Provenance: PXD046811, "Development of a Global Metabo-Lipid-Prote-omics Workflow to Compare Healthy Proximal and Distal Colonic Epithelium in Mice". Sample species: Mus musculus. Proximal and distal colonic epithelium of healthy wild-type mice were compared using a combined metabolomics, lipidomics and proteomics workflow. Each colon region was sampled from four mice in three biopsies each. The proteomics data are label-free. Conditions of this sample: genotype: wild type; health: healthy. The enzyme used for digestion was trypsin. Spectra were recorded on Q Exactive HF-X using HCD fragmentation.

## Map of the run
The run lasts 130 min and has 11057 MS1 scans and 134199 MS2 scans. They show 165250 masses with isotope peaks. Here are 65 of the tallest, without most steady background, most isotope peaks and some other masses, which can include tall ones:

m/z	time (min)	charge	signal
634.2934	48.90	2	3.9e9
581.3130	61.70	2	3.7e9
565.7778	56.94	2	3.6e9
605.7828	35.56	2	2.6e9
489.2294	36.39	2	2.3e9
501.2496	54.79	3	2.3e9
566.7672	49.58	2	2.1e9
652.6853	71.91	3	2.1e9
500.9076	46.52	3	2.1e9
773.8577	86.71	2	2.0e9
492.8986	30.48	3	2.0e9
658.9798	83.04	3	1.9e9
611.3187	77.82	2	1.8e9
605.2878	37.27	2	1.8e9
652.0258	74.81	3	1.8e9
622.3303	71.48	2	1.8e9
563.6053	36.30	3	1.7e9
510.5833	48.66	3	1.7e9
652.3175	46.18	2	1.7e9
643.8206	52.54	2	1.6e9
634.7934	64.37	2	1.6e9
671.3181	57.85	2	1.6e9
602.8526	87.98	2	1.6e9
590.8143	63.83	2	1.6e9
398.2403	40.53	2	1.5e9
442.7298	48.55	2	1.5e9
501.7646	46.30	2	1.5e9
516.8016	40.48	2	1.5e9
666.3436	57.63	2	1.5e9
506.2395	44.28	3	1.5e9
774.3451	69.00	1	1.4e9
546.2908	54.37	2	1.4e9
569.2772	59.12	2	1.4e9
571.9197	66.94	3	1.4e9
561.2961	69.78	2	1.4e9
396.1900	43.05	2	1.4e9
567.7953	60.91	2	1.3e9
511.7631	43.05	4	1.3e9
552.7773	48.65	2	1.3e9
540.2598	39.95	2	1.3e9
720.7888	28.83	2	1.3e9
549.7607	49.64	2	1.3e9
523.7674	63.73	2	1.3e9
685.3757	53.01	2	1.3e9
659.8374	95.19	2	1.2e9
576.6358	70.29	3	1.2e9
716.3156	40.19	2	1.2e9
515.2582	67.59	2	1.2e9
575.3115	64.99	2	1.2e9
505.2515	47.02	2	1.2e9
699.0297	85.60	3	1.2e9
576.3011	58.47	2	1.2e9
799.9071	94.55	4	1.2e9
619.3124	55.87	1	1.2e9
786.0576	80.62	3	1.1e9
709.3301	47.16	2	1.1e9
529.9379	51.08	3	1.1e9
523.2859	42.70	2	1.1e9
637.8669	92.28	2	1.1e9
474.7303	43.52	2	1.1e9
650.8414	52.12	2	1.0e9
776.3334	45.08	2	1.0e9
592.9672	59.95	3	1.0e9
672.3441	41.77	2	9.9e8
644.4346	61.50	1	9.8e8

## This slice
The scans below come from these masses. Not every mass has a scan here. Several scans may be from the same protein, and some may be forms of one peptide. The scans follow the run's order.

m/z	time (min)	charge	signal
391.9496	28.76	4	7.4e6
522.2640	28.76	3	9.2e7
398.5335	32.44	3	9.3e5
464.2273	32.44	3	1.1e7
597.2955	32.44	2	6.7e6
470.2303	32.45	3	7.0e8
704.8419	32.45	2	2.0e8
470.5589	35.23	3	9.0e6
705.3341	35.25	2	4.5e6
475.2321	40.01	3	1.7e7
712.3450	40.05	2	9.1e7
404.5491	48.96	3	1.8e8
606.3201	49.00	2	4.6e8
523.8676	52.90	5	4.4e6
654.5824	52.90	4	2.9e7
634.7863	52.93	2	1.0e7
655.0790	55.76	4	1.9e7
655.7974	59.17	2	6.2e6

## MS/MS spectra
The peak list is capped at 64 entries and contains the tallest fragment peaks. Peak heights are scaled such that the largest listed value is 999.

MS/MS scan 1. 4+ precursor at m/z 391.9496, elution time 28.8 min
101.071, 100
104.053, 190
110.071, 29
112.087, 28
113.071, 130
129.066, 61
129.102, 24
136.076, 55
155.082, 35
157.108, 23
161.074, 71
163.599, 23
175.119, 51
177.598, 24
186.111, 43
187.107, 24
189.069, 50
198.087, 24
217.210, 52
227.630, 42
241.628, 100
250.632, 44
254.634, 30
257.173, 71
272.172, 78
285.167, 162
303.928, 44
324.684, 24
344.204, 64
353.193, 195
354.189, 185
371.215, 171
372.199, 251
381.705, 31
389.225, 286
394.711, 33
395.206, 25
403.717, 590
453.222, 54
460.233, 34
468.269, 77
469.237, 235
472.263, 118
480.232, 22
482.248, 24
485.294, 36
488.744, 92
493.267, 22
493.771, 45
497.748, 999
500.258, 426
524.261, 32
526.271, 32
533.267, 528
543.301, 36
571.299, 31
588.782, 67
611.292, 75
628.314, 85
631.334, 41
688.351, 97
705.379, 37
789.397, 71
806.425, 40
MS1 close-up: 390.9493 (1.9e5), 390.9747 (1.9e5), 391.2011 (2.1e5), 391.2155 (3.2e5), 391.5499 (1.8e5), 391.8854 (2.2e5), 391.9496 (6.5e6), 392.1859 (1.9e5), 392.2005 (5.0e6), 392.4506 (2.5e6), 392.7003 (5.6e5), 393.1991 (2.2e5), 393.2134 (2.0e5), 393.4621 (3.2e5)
Ranked matches:
#1 RGASQAGMTGYGRPR, probability 99%
Labelled peaks:
  497.75 y9(2+)
  403.72 y7(2+)
  533.27 y10(2+)
  500.26 b5
  372.20 b4
  469.24 y8(2+)
  353.19 y6(2+)
  104.05 imm(M)
  354.19 b4-H2O
  285.17 b3
  472.26 a5
  101.07 imm(Q)
  241.63 b5-H2O(2+)
  688.35 y6-NH3
  488.74 y9-H2O(2+)
  628.31 b7
  272.17 y2
  468.27 y4-NH3
  611.29 b7-NH3
  789.40 y7-NH3
  161.07 GM-CO internal
  257.17 a3
  588.78 y11-NH3(2+)
  344.20 a4
  129.07 GA internal
  136.08 imm(Y)
  175.12 y1
  189.07 GM internal
  250.63 b5(2+)
  631.33 y5-NH3
  806.43 y7
  705.38 y6
  485.29 y4
  543.30 a6
  460.23 y8-H2O(2+)
  394.71 y7-H2O(2+)
  524.26 y10-H2O(2+)
  571.30 b6
  112.09 imm(R-NH3)
  395.21 y7-NH3(2+)
  324.68 y5(2+)
  177.60 b4-H2O(2+)
  482.25 b5-H2O
  157.11 y1-H2O

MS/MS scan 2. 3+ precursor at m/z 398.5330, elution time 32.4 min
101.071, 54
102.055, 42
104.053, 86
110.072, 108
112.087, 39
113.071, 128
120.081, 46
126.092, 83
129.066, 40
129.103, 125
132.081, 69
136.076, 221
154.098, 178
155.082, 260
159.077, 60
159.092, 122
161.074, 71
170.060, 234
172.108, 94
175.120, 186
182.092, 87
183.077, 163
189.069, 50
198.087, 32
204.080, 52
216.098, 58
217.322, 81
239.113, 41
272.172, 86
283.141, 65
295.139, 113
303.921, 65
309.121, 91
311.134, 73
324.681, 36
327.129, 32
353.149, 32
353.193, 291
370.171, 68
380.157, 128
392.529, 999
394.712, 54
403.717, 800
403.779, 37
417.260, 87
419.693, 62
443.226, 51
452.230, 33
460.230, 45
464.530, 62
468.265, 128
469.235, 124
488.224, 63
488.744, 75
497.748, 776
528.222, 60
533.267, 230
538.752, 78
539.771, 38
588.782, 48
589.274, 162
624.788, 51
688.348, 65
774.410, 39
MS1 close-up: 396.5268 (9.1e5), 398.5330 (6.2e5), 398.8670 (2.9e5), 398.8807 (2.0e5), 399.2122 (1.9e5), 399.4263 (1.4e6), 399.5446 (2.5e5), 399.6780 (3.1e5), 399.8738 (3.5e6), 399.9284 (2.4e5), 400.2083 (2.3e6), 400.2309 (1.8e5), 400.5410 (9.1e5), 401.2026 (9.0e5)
Against scan 1, the neutral mass is about 371.19 Da lighter. Shared peaks include that scan's y1, y2, y5(2+), y6(2+), y7(2+), y8(2+), y9(2+) and y10(2+).
Ranked matches:
#1 QAGMTGYGRPR, probability 99%
Labelled peaks:
  392.53 prec-H2O(3+)
  403.72 y7(2+)
  497.75 y9(2+)
  353.19 y6(2+)
  533.27 y10(2+)
  136.08 imm(Y)
  175.12 y1
  183.08 b2-NH3
  468.27 y4-NH3
  469.24 y8(2+)
  172.11 a2
  182.09 b2-H2O
  104.05 imm(M)
  272.17 y2
  488.74 y9-H2O(2+)
  161.07 GM-CO internal
  688.35 y6-NH3
  159.08 TG internal
  528.22 b6-H2O
  394.71 y7-H2O(2+)
  101.07 a1
  189.07 GM internal
  460.23 y8-H2O(2+)
  239.11 b3-H2O
  129.07 AG internal
  112.09 imm(R-NH3)
  324.68 y5(2+)

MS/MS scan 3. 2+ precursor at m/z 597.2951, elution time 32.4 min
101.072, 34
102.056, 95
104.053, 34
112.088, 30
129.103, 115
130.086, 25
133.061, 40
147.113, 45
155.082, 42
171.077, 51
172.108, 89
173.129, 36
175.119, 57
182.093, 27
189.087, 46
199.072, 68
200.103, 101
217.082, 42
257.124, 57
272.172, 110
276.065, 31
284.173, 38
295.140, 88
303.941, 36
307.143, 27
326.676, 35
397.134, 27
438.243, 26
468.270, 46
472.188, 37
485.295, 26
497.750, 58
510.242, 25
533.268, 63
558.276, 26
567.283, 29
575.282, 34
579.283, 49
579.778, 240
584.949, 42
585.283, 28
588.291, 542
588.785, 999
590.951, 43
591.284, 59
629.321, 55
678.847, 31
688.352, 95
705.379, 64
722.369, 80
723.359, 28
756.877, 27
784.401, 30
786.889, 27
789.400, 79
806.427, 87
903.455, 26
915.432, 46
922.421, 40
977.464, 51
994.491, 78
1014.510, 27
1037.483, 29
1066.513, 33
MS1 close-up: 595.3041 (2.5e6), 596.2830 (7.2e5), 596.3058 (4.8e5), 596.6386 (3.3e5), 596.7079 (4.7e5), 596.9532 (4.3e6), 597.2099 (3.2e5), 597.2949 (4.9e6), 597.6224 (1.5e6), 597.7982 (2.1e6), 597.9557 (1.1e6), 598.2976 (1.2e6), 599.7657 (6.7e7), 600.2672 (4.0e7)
Same neutral mass as scan 2, at another charge and at about the same time. Shared peaks include scan 2's y1, y2, y9(2+) and y10(2+).
Ranked matches:
#1 QAGMTGYGRPR, probability 99%
Labelled peaks:
  588.79 prec-NH3(2+)
  588.29 prec-H2O(2+)
  272.17 y2
  200.10 b2
  688.35 y6-NH3
  172.11 a2
  806.43 y7
  789.40 y7-NH3
  994.49 y9
  705.38 y6
  533.27 y10(2+)
  497.75 y9(2+)
  175.12 y1
  257.12 b3
  977.46 y9-NH3
  468.27 y4-NH3
  922.42 b9
  472.19 b5-NH3
  104.05 imm(M)
  101.07 a1
  112.09 imm(R-NH3)
  182.09 b2-H2O
  485.30 y4
  510.24 b10(2+)

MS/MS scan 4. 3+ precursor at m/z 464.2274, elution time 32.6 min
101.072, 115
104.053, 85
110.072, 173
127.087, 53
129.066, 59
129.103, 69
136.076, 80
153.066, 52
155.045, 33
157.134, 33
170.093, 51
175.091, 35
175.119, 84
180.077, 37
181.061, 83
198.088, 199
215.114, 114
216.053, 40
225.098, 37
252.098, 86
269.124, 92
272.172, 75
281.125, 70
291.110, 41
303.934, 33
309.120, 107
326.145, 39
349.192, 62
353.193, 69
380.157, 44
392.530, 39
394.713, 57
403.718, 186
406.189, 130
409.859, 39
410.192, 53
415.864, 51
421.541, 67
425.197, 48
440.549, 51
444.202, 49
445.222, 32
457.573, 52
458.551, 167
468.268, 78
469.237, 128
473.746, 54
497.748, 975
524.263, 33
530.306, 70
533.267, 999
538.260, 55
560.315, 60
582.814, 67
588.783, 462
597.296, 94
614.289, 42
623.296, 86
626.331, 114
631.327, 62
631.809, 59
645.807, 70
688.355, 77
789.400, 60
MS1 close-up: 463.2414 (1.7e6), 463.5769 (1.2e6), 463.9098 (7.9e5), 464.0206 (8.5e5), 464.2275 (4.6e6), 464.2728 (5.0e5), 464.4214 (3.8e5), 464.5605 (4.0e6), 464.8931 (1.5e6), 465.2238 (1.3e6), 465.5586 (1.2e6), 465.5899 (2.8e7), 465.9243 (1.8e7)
Compared with scan 1, the neutral mass is about 174.11 Da lighter. The peaks in common include that scan's y1, y2, y6(2+), y7(2+), y8(2+), y9(2+) and y10(2+). Shifted by that mass: that scan's b4 to 198.09 (b3 here), b5 to 326.15 (b4 here).
Ranked matches:
#1 GAS(-18.01)QAGMTGYGRPR, probability 90%
Labelled peaks:
  533.27 y10(2+)
  497.75 y9(2+)
  588.78 y11-NH3(2+)
  198.09 b3
  403.72 y7(2+)
  458.55 prec-NH3(3+)
  469.24 y8(2+)
  101.07 a2
  309.12 b4-NH3
  597.30 y11(2+)
  269.12 AS(-18.01)Q internal
  623.30 y12-NH3(2+)
  104.05 imm(M)
  175.12 y1
  136.08 imm(Y)
  468.27 y4-NH3
  688.36 y6-NH3
  272.17 y2
  353.19 y6(2+)
  421.54 y12(3+)
  631.33 y5-NH3
  789.40 y7-NH3
  631.81 y12(2+)
  129.07 b2
  394.71 y7-H2O(2+)
  170.09 a3
  380.16 b5-NH3
  326.15 b4
  180.08 b3-H2O
  524.26 y10-H2O(2+)
  445.22 y13(3+)

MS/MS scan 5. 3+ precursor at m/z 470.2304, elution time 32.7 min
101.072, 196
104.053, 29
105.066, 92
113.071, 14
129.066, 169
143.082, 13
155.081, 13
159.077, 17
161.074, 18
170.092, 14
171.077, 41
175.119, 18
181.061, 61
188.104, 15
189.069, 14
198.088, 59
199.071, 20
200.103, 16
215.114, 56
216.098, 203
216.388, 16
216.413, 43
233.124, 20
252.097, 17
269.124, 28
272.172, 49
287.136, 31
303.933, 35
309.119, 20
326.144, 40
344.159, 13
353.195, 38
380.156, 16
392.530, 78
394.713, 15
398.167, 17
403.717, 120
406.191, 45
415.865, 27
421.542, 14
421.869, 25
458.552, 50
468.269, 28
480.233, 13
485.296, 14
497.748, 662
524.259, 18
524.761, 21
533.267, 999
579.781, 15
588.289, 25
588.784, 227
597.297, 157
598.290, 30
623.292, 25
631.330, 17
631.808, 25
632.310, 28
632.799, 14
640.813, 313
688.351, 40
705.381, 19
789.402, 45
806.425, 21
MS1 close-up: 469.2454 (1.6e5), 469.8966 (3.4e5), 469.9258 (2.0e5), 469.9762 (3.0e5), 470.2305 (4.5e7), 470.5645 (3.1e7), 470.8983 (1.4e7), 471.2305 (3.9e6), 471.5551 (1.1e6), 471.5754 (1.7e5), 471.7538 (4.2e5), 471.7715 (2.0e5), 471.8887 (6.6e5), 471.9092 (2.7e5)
Compared with scan 4, the neutral mass is about 18.01 Da heavier. The peaks in common include that scan's b2, y1, y2, y6(2+), y7(2+), y9(2+), y10(2+) and y11(2+). Moved by the same mass, divided by the ion's charge: scan 4's b3 to 216.10, b4 to 344.16, y12(2+) to 640.81.
Ranked matches:
#1 GASQAGMTGYGRPR, probability 99%
Labelled peaks:
  533.27 y10(2+)
  497.75 y9(2+)
  640.81 y12(2+)
  588.78 y11-NH3(2+)
  216.10 b3
  101.07 a2
  129.07 b2
  597.30 y11(2+)
  403.72 y7(2+)
  198.09 b3-H2O
  272.17 y2
  789.40 y7-NH3
  688.35 y6-NH3
  326.14 b4-H2O
  353.20 y6(2+)
  287.14 ASQ internal
  104.05 imm(M)
  632.31 y12-H2O(2+) isotope
  468.27 y4-NH3
  269.12 ASQ-H2O internal
  631.81 y12-H2O(2+)
  588.29 y11-H2O(2+)
  806.43 y7
  524.76 y10-H2O(2+) isotope
  705.38 y6
  524.26 y10-H2O(2+)
  175.12 y1
  161.07 GM-CO internal
  159.08 AS internal
  398.17 b5-NH3
  631.33 y5-NH3
  200.10 QA internal
  188.10 a3
  394.71 y7-H2O(2+)
  485.30 y4
  189.07 GM internal
  344.16 b4

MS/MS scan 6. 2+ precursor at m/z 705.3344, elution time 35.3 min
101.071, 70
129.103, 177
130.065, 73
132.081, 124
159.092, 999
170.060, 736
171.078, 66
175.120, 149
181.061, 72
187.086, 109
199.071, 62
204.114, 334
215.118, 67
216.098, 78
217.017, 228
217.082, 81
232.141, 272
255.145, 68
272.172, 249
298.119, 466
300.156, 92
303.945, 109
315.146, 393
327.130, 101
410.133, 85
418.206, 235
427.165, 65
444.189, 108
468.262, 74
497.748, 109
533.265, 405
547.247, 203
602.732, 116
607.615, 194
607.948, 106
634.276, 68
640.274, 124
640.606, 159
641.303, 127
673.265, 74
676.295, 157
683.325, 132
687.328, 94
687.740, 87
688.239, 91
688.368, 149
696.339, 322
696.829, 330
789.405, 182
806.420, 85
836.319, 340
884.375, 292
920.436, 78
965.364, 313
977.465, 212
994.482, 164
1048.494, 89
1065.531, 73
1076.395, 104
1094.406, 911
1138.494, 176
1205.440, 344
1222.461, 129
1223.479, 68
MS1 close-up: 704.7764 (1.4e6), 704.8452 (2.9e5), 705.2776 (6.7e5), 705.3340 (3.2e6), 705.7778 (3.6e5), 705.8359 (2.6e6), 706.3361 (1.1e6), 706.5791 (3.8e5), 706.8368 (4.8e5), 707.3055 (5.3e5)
Against scan 5, this peptide measures about 0.98 Da heavier. The peaks in common include scan 5's b3, y1, y2, y7, y9(2+) and y10(2+). Shifted by that mass, divided by the ion's charge: scan 5's y12(2+) to 641.30.
Ranked matches:
#1 GASQ(+0.98)AGMTGYGRPR, probability 95%
Labelled peaks:
  533.27 y10(2+)
  965.36 b11-NH3
  272.17 y2
  977.47 y9-NH3
  789.41 y7-NH3
  1138.49 b12
  994.48 y9
  175.12 y1
  641.30 y12(2+)
  497.75 y9(2+)
  327.13 b4-H2O
  1048.49 y10-NH3
  806.42 y7
  216.10 b3
  920.44 y8-NH3
  468.26 y4-NH3
  1065.53 y10
  101.07 a2
  255.15 y2-NH3

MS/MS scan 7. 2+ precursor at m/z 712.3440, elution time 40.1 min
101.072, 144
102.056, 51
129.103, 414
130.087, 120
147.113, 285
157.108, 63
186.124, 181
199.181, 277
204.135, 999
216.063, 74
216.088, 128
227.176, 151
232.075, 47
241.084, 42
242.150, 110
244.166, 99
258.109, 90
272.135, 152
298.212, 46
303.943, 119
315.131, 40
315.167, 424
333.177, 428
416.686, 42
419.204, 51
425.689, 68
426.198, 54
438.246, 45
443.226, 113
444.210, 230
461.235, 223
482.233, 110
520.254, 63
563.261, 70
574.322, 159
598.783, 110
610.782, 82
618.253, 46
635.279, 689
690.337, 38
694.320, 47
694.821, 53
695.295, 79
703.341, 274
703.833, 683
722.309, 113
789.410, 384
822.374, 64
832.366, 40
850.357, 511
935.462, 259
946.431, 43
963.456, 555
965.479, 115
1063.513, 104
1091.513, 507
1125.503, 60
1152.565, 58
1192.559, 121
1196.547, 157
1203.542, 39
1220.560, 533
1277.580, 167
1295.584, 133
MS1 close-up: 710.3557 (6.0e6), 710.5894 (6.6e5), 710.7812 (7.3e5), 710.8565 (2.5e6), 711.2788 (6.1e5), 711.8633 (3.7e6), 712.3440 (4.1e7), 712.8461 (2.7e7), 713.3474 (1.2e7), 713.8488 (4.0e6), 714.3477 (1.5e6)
Ranked matches:
#1 RDFTDSQLQEGK, probability 99%
Labelled peaks:
  204.14 y2
  635.28 b5
  703.83 prec-NH3(2+)
  963.46 b8
  1220.56 b10
  1091.51 b9
  333.18 y3
  315.17 y3-H2O
  129.10 y1-H2O
  789.41 y7
  147.11 y1
  703.34 prec-H2O(2+)
  935.46 a8
  444.21 y4-NH3
  461.24 y4
  186.12 y2-H2O
  1277.58 b11
  574.32 y5
  272.14 b2
  101.07 imm(Q)
  1192.56 a10
  130.09 y1-NH3
  443.23 y4-H2O
  722.31 b6
  482.23 b8(2+)
  242.15 QL internal
  1063.51 a9
  258.11 QE internal
  610.78 b10(2+)
  425.69 b7(2+)
  520.25 b4
  1152.57 y10
  419.20 b3
  102.06 imm(E)
  694.32 a6
  618.25 b5-NH3
  946.43 b8-NH3
  416.69 b7-H2O(2+)
  832.37 b7-H2O
  315.13 QEG internal
  1203.54 b10-NH3
Probable co-eluting peptide: IIAC(+57.02)DGGGGALGHPK, 2+, precursor 711.86. Ions: b2 227.18, y2 244.17, b3 298.21, y4 438.25, y11 965.48, y13 1196.55

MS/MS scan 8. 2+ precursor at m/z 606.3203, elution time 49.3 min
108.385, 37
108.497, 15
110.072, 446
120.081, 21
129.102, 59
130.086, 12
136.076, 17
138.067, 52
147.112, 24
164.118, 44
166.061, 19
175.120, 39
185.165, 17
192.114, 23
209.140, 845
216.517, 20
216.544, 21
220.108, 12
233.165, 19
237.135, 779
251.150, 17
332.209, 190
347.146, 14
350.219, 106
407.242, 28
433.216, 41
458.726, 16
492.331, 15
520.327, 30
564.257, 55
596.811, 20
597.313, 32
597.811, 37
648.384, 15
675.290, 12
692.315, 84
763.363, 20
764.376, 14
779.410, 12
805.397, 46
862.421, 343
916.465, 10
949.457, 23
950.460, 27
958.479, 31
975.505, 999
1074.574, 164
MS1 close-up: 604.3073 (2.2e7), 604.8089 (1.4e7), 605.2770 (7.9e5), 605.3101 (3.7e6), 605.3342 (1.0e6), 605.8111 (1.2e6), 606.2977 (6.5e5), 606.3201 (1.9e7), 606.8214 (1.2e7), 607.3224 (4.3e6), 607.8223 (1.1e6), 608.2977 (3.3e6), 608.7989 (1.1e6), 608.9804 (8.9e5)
Ranked matches:
#1 HVIGLQMGSNR, probability 99%
Labelled peaks:
  975.51 y9
  209.14 a2
  237.14 b2
  110.07 imm(H)
  862.42 y8
  332.21 b3-H2O
  1074.57 y10
  350.22 b3
  692.32 y6
  564.26 y5
  805.40 y7
  433.22 y4
  175.12 y1
  597.81 prec-NH3(2+)
  597.31 prec-H2O(2+)
  958.48 y9-NH3
  520.33 b5
  407.24 b4
  492.33 a5
  648.38 b6
  675.29 y6-NH3

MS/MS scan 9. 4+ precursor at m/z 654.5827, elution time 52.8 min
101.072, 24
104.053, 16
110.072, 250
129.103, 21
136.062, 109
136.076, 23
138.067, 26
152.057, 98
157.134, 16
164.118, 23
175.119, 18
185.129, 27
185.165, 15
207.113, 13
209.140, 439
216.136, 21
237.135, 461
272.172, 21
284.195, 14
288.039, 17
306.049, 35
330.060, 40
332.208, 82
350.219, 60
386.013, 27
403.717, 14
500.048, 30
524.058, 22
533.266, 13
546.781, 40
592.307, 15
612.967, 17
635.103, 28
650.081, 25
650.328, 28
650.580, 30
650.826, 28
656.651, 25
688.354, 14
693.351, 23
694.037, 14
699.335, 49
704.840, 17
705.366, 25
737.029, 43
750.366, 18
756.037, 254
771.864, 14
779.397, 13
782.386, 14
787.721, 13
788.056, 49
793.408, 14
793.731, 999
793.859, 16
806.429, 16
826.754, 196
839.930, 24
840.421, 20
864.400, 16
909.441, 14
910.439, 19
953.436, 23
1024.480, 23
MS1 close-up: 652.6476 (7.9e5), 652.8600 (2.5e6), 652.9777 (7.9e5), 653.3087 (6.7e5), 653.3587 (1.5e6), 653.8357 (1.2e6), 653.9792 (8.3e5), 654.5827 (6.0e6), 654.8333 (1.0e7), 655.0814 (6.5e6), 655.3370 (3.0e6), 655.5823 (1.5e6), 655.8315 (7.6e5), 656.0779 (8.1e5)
Relative to scan 1, the neutral mass is about 1050.53 Da heavier. Shared peaks include scan 1's y1, y2, y7, y7(2+) and y10(2+).
Ranked matches:
#1 HVIGLQMGSNR(+14.02)GASQAGMTGYGRPR, probability 75%
Labelled peaks:
  793.73 y23(3+)
  237.14 b2
  209.14 a2
  756.04 y22(3+)
  110.07 imm(H)
  826.75 y24(3+)
  332.21 b3-H2O
  350.22 b3
  699.34 y20(3+)
  737.03 y21(3+)
  650.58 prec-NH3(4+) isotope
  650.83 prec-NH3(4+) 2nd isotope
  650.33 prec-NH3(4+)
  650.08 prec-H2O(4+)
  656.65 b20(3+)
  839.93 b17(2+)
  101.07 imm(Q)
  136.08 imm(Y)
  272.17 y2
  910.44 y18-NH3(2+)
  175.12 y1
  612.97 y18(3+)
  704.84 y14(2+)
  806.43 y7
  104.05 imm(M)
  284.20 IGL internal
  688.35 y6-NH3
  403.72 y7(2+)
  533.27 y10(2+)

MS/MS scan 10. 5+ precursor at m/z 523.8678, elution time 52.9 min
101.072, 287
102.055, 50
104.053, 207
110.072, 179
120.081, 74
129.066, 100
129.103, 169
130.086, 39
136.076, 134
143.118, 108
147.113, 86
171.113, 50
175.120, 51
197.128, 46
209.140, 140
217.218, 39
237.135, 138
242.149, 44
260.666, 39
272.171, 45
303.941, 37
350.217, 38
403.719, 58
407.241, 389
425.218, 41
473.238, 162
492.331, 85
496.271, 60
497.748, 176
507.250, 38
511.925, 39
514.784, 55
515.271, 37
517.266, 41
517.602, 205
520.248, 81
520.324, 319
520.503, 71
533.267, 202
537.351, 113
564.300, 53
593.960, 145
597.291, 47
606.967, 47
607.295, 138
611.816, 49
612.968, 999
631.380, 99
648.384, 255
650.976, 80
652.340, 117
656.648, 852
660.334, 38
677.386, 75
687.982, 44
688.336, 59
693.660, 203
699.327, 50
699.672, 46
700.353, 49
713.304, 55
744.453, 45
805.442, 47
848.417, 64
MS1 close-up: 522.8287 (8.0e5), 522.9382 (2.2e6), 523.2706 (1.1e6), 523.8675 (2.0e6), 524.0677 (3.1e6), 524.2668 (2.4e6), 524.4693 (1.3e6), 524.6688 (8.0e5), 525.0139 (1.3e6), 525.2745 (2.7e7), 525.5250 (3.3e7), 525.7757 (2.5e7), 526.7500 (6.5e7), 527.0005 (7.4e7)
Compared with scan 1, this peptide measures about 1050.53 Da heavier. Shared peaks include scan 1's y1, y2, y7(2+), y9(2+) and y10(2+).
Ranked matches:
#1 HVIGLQMGSNR(+14.02)GASQAGMTGYGRPR, probability 75%
Labelled peaks:
  612.97 y18(3+)
  407.24 b4
  520.32 b5
  101.07 imm(Q)
  648.38 b6
  104.05 imm(M)
  517.60 b15(3+)
  533.27 y10(2+)
  110.07 imm(H)
  497.75 y9(2+)
  593.96 y17(3+)
  209.14 a2
  237.14 b2
  136.08 imm(Y)
  143.12 IG-CO internal
  129.07 GA internal
  492.33 a5
  403.72 y7(2+)
  175.12 y1
  699.33 y20(3+)
  171.11 IG internal
  597.29 y11(2+)
  272.17 y2
  242.15 LQ internal
  260.67 b5(2+)
  350.22 b3

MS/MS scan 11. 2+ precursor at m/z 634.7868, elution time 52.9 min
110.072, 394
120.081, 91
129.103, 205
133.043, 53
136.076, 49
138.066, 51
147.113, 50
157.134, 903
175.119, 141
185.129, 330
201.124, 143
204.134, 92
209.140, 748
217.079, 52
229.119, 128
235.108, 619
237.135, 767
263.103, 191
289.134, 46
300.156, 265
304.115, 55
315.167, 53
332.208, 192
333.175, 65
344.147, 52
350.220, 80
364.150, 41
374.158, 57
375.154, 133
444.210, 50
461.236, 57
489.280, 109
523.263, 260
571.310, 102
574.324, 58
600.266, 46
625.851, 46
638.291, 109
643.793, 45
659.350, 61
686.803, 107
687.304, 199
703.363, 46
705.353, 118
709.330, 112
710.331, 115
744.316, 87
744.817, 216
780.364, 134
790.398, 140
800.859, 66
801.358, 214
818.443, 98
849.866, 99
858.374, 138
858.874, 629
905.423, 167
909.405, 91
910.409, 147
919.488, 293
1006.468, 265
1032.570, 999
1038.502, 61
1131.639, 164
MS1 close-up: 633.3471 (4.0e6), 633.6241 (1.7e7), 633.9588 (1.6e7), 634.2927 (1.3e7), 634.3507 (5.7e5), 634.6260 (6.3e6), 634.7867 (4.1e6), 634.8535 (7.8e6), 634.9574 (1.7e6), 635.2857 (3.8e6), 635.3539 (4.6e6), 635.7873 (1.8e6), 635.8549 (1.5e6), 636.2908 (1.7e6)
Relative to scan 7, this peptide measures about 155.11 Da lighter. Shared peaks include scan 7's y1, y2, y3, y4 and y5.
Ranked matches:
#1 DFTDSQ(+0.98)LQEGK, probability 98%
Labelled peaks:
  235.11 a2
  1006.47 y9
  129.10 y1-H2O
  263.10 b2
  905.42 y8
  790.40 y7
  204.13 y2
  120.08 imm(F)
  333.18 y3
  574.32 y5
  461.24 y4
  315.17 y3-H2O
  147.11 y1
  444.21 y4-NH3
  703.36 y6
  364.15 b3

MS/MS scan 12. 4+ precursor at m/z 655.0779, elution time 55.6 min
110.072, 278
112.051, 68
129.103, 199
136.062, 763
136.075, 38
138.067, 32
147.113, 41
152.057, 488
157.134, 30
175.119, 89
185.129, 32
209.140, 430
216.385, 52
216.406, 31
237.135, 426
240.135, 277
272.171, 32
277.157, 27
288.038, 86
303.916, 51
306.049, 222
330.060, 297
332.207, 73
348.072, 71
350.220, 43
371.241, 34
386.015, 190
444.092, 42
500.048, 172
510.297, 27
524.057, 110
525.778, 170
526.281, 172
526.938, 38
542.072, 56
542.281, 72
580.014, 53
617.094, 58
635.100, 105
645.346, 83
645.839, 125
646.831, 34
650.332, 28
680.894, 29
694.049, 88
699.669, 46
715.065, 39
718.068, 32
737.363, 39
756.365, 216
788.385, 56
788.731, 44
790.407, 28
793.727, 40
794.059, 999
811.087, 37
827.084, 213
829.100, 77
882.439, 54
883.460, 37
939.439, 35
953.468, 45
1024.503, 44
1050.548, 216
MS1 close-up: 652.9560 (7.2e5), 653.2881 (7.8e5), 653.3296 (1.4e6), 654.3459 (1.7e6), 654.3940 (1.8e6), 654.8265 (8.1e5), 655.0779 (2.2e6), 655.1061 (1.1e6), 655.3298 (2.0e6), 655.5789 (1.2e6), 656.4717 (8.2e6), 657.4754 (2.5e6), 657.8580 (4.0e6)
Ranked matches:
#1 HVIGLQM(+15.99)GSNRGASQAGMTGYGRPR, probability 30%
#2 HVIGLQMGSNRGASQAGM(+15.99)TGYGRPR, probability 30%
The fragments leave the site open.
Labelled peaks for the leading candidate:
  209.14 a2
  237.14 b2
  110.07 imm(H)
  175.12 y1
  332.21 b3-H2O
  350.22 b3
  136.08 imm(Y)
  272.17 y2

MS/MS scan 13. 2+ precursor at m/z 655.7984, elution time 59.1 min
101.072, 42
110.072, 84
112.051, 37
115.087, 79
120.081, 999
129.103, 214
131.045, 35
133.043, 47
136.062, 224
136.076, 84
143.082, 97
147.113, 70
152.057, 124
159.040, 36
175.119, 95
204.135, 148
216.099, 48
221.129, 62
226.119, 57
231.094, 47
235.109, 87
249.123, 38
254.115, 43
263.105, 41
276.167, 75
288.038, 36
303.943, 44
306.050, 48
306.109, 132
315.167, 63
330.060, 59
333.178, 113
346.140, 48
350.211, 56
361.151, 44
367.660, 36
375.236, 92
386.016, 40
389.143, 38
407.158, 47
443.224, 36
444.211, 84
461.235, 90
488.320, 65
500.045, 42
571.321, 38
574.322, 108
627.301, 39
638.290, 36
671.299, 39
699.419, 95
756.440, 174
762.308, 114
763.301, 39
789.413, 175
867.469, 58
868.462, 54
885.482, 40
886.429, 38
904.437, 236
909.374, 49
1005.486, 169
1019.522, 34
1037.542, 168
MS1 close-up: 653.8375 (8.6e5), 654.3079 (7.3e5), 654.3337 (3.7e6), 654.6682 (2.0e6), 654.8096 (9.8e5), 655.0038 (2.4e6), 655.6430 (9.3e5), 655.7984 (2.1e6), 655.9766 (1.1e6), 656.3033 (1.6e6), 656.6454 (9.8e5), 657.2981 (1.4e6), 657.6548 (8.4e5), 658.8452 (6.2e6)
Relative to scan 11, this peptide measures about 42.02 Da heavier. The peaks in common include that scan's y1, y2, y3, y4 and y5.
Ranked matches:
#1 (+43.01)-DFTDSQLQEGK, probability 85%
Labelled peaks:
  120.08 imm(F)
  904.44 y8
  129.10 y1-H2O
  789.41 y7
  1005.49 y9
  204.14 y2
  306.11 b2
  333.18 y3
  574.32 y5
  461.24 y4
  444.21 y4-NH3
  147.11 y1
  315.17 y3-H2O
  221.13 FT-CO internal
  216.10 SQ internal
  407.16 b3
  101.07 imm(Q)
  389.14 b3-H2O
  886.43 y8-H2O
  249.12 FT internal
  443.22 y4-H2O
  159.04 b1
  131.05 a1

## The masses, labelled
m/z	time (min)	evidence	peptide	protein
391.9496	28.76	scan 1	RGASQAGMTGYGRPR	Tagln
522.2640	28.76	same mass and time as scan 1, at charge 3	RGASQAGMTGYGRPR	Tagln
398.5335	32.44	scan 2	QAGMTGYGRPR	Tagln
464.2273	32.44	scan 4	GAS(-18.01)QAGMTGYGRPR	Tagln
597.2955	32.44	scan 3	QAGMTGYGRPR	Tagln
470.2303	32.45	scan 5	GASQAGMTGYGRPR	Tagln
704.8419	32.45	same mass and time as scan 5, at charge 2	GASQAGMTGYGRPR	Tagln
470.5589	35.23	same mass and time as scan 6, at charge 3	GASQ(+0.98)AGMTGYGRPR	Tagln
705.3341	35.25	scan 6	GASQ(+0.98)AGMTGYGRPR	Tagln
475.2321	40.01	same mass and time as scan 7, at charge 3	RDFTDSQLQEGK	Tagln
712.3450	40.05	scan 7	RDFTDSQLQEGK	Tagln
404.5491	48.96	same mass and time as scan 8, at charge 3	HVIGLQMGSNR	Tagln
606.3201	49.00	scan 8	HVIGLQMGSNR	Tagln
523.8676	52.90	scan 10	HVIGLQMGSNR(+14.02)GASQAGMTGYGRPR (uncertain)	Tagln, if the peptide is right
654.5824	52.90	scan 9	HVIGLQMGSNR(+14.02)GASQAGMTGYGRPR (uncertain)	Tagln, if the peptide is right
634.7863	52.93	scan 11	DFTDSQ(+0.98)LQEGK	Tagln
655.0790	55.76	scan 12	HVIGLQM(+15.99)GSNRGASQAGMTGYGRPR (only a guess)	Tagln, if the peptide is right
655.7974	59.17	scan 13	(+43.01)-DFTDSQLQEGK	Tagln

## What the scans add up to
- Scans 1, 2, 3, 4, 5, 6, 7, 8, 11 and 13: 6 peptides of Transgelin (Tagln, P37804). These scans cover residues 161-197 of its 201 residues. Scans 9, 10 and 12 may belong here too.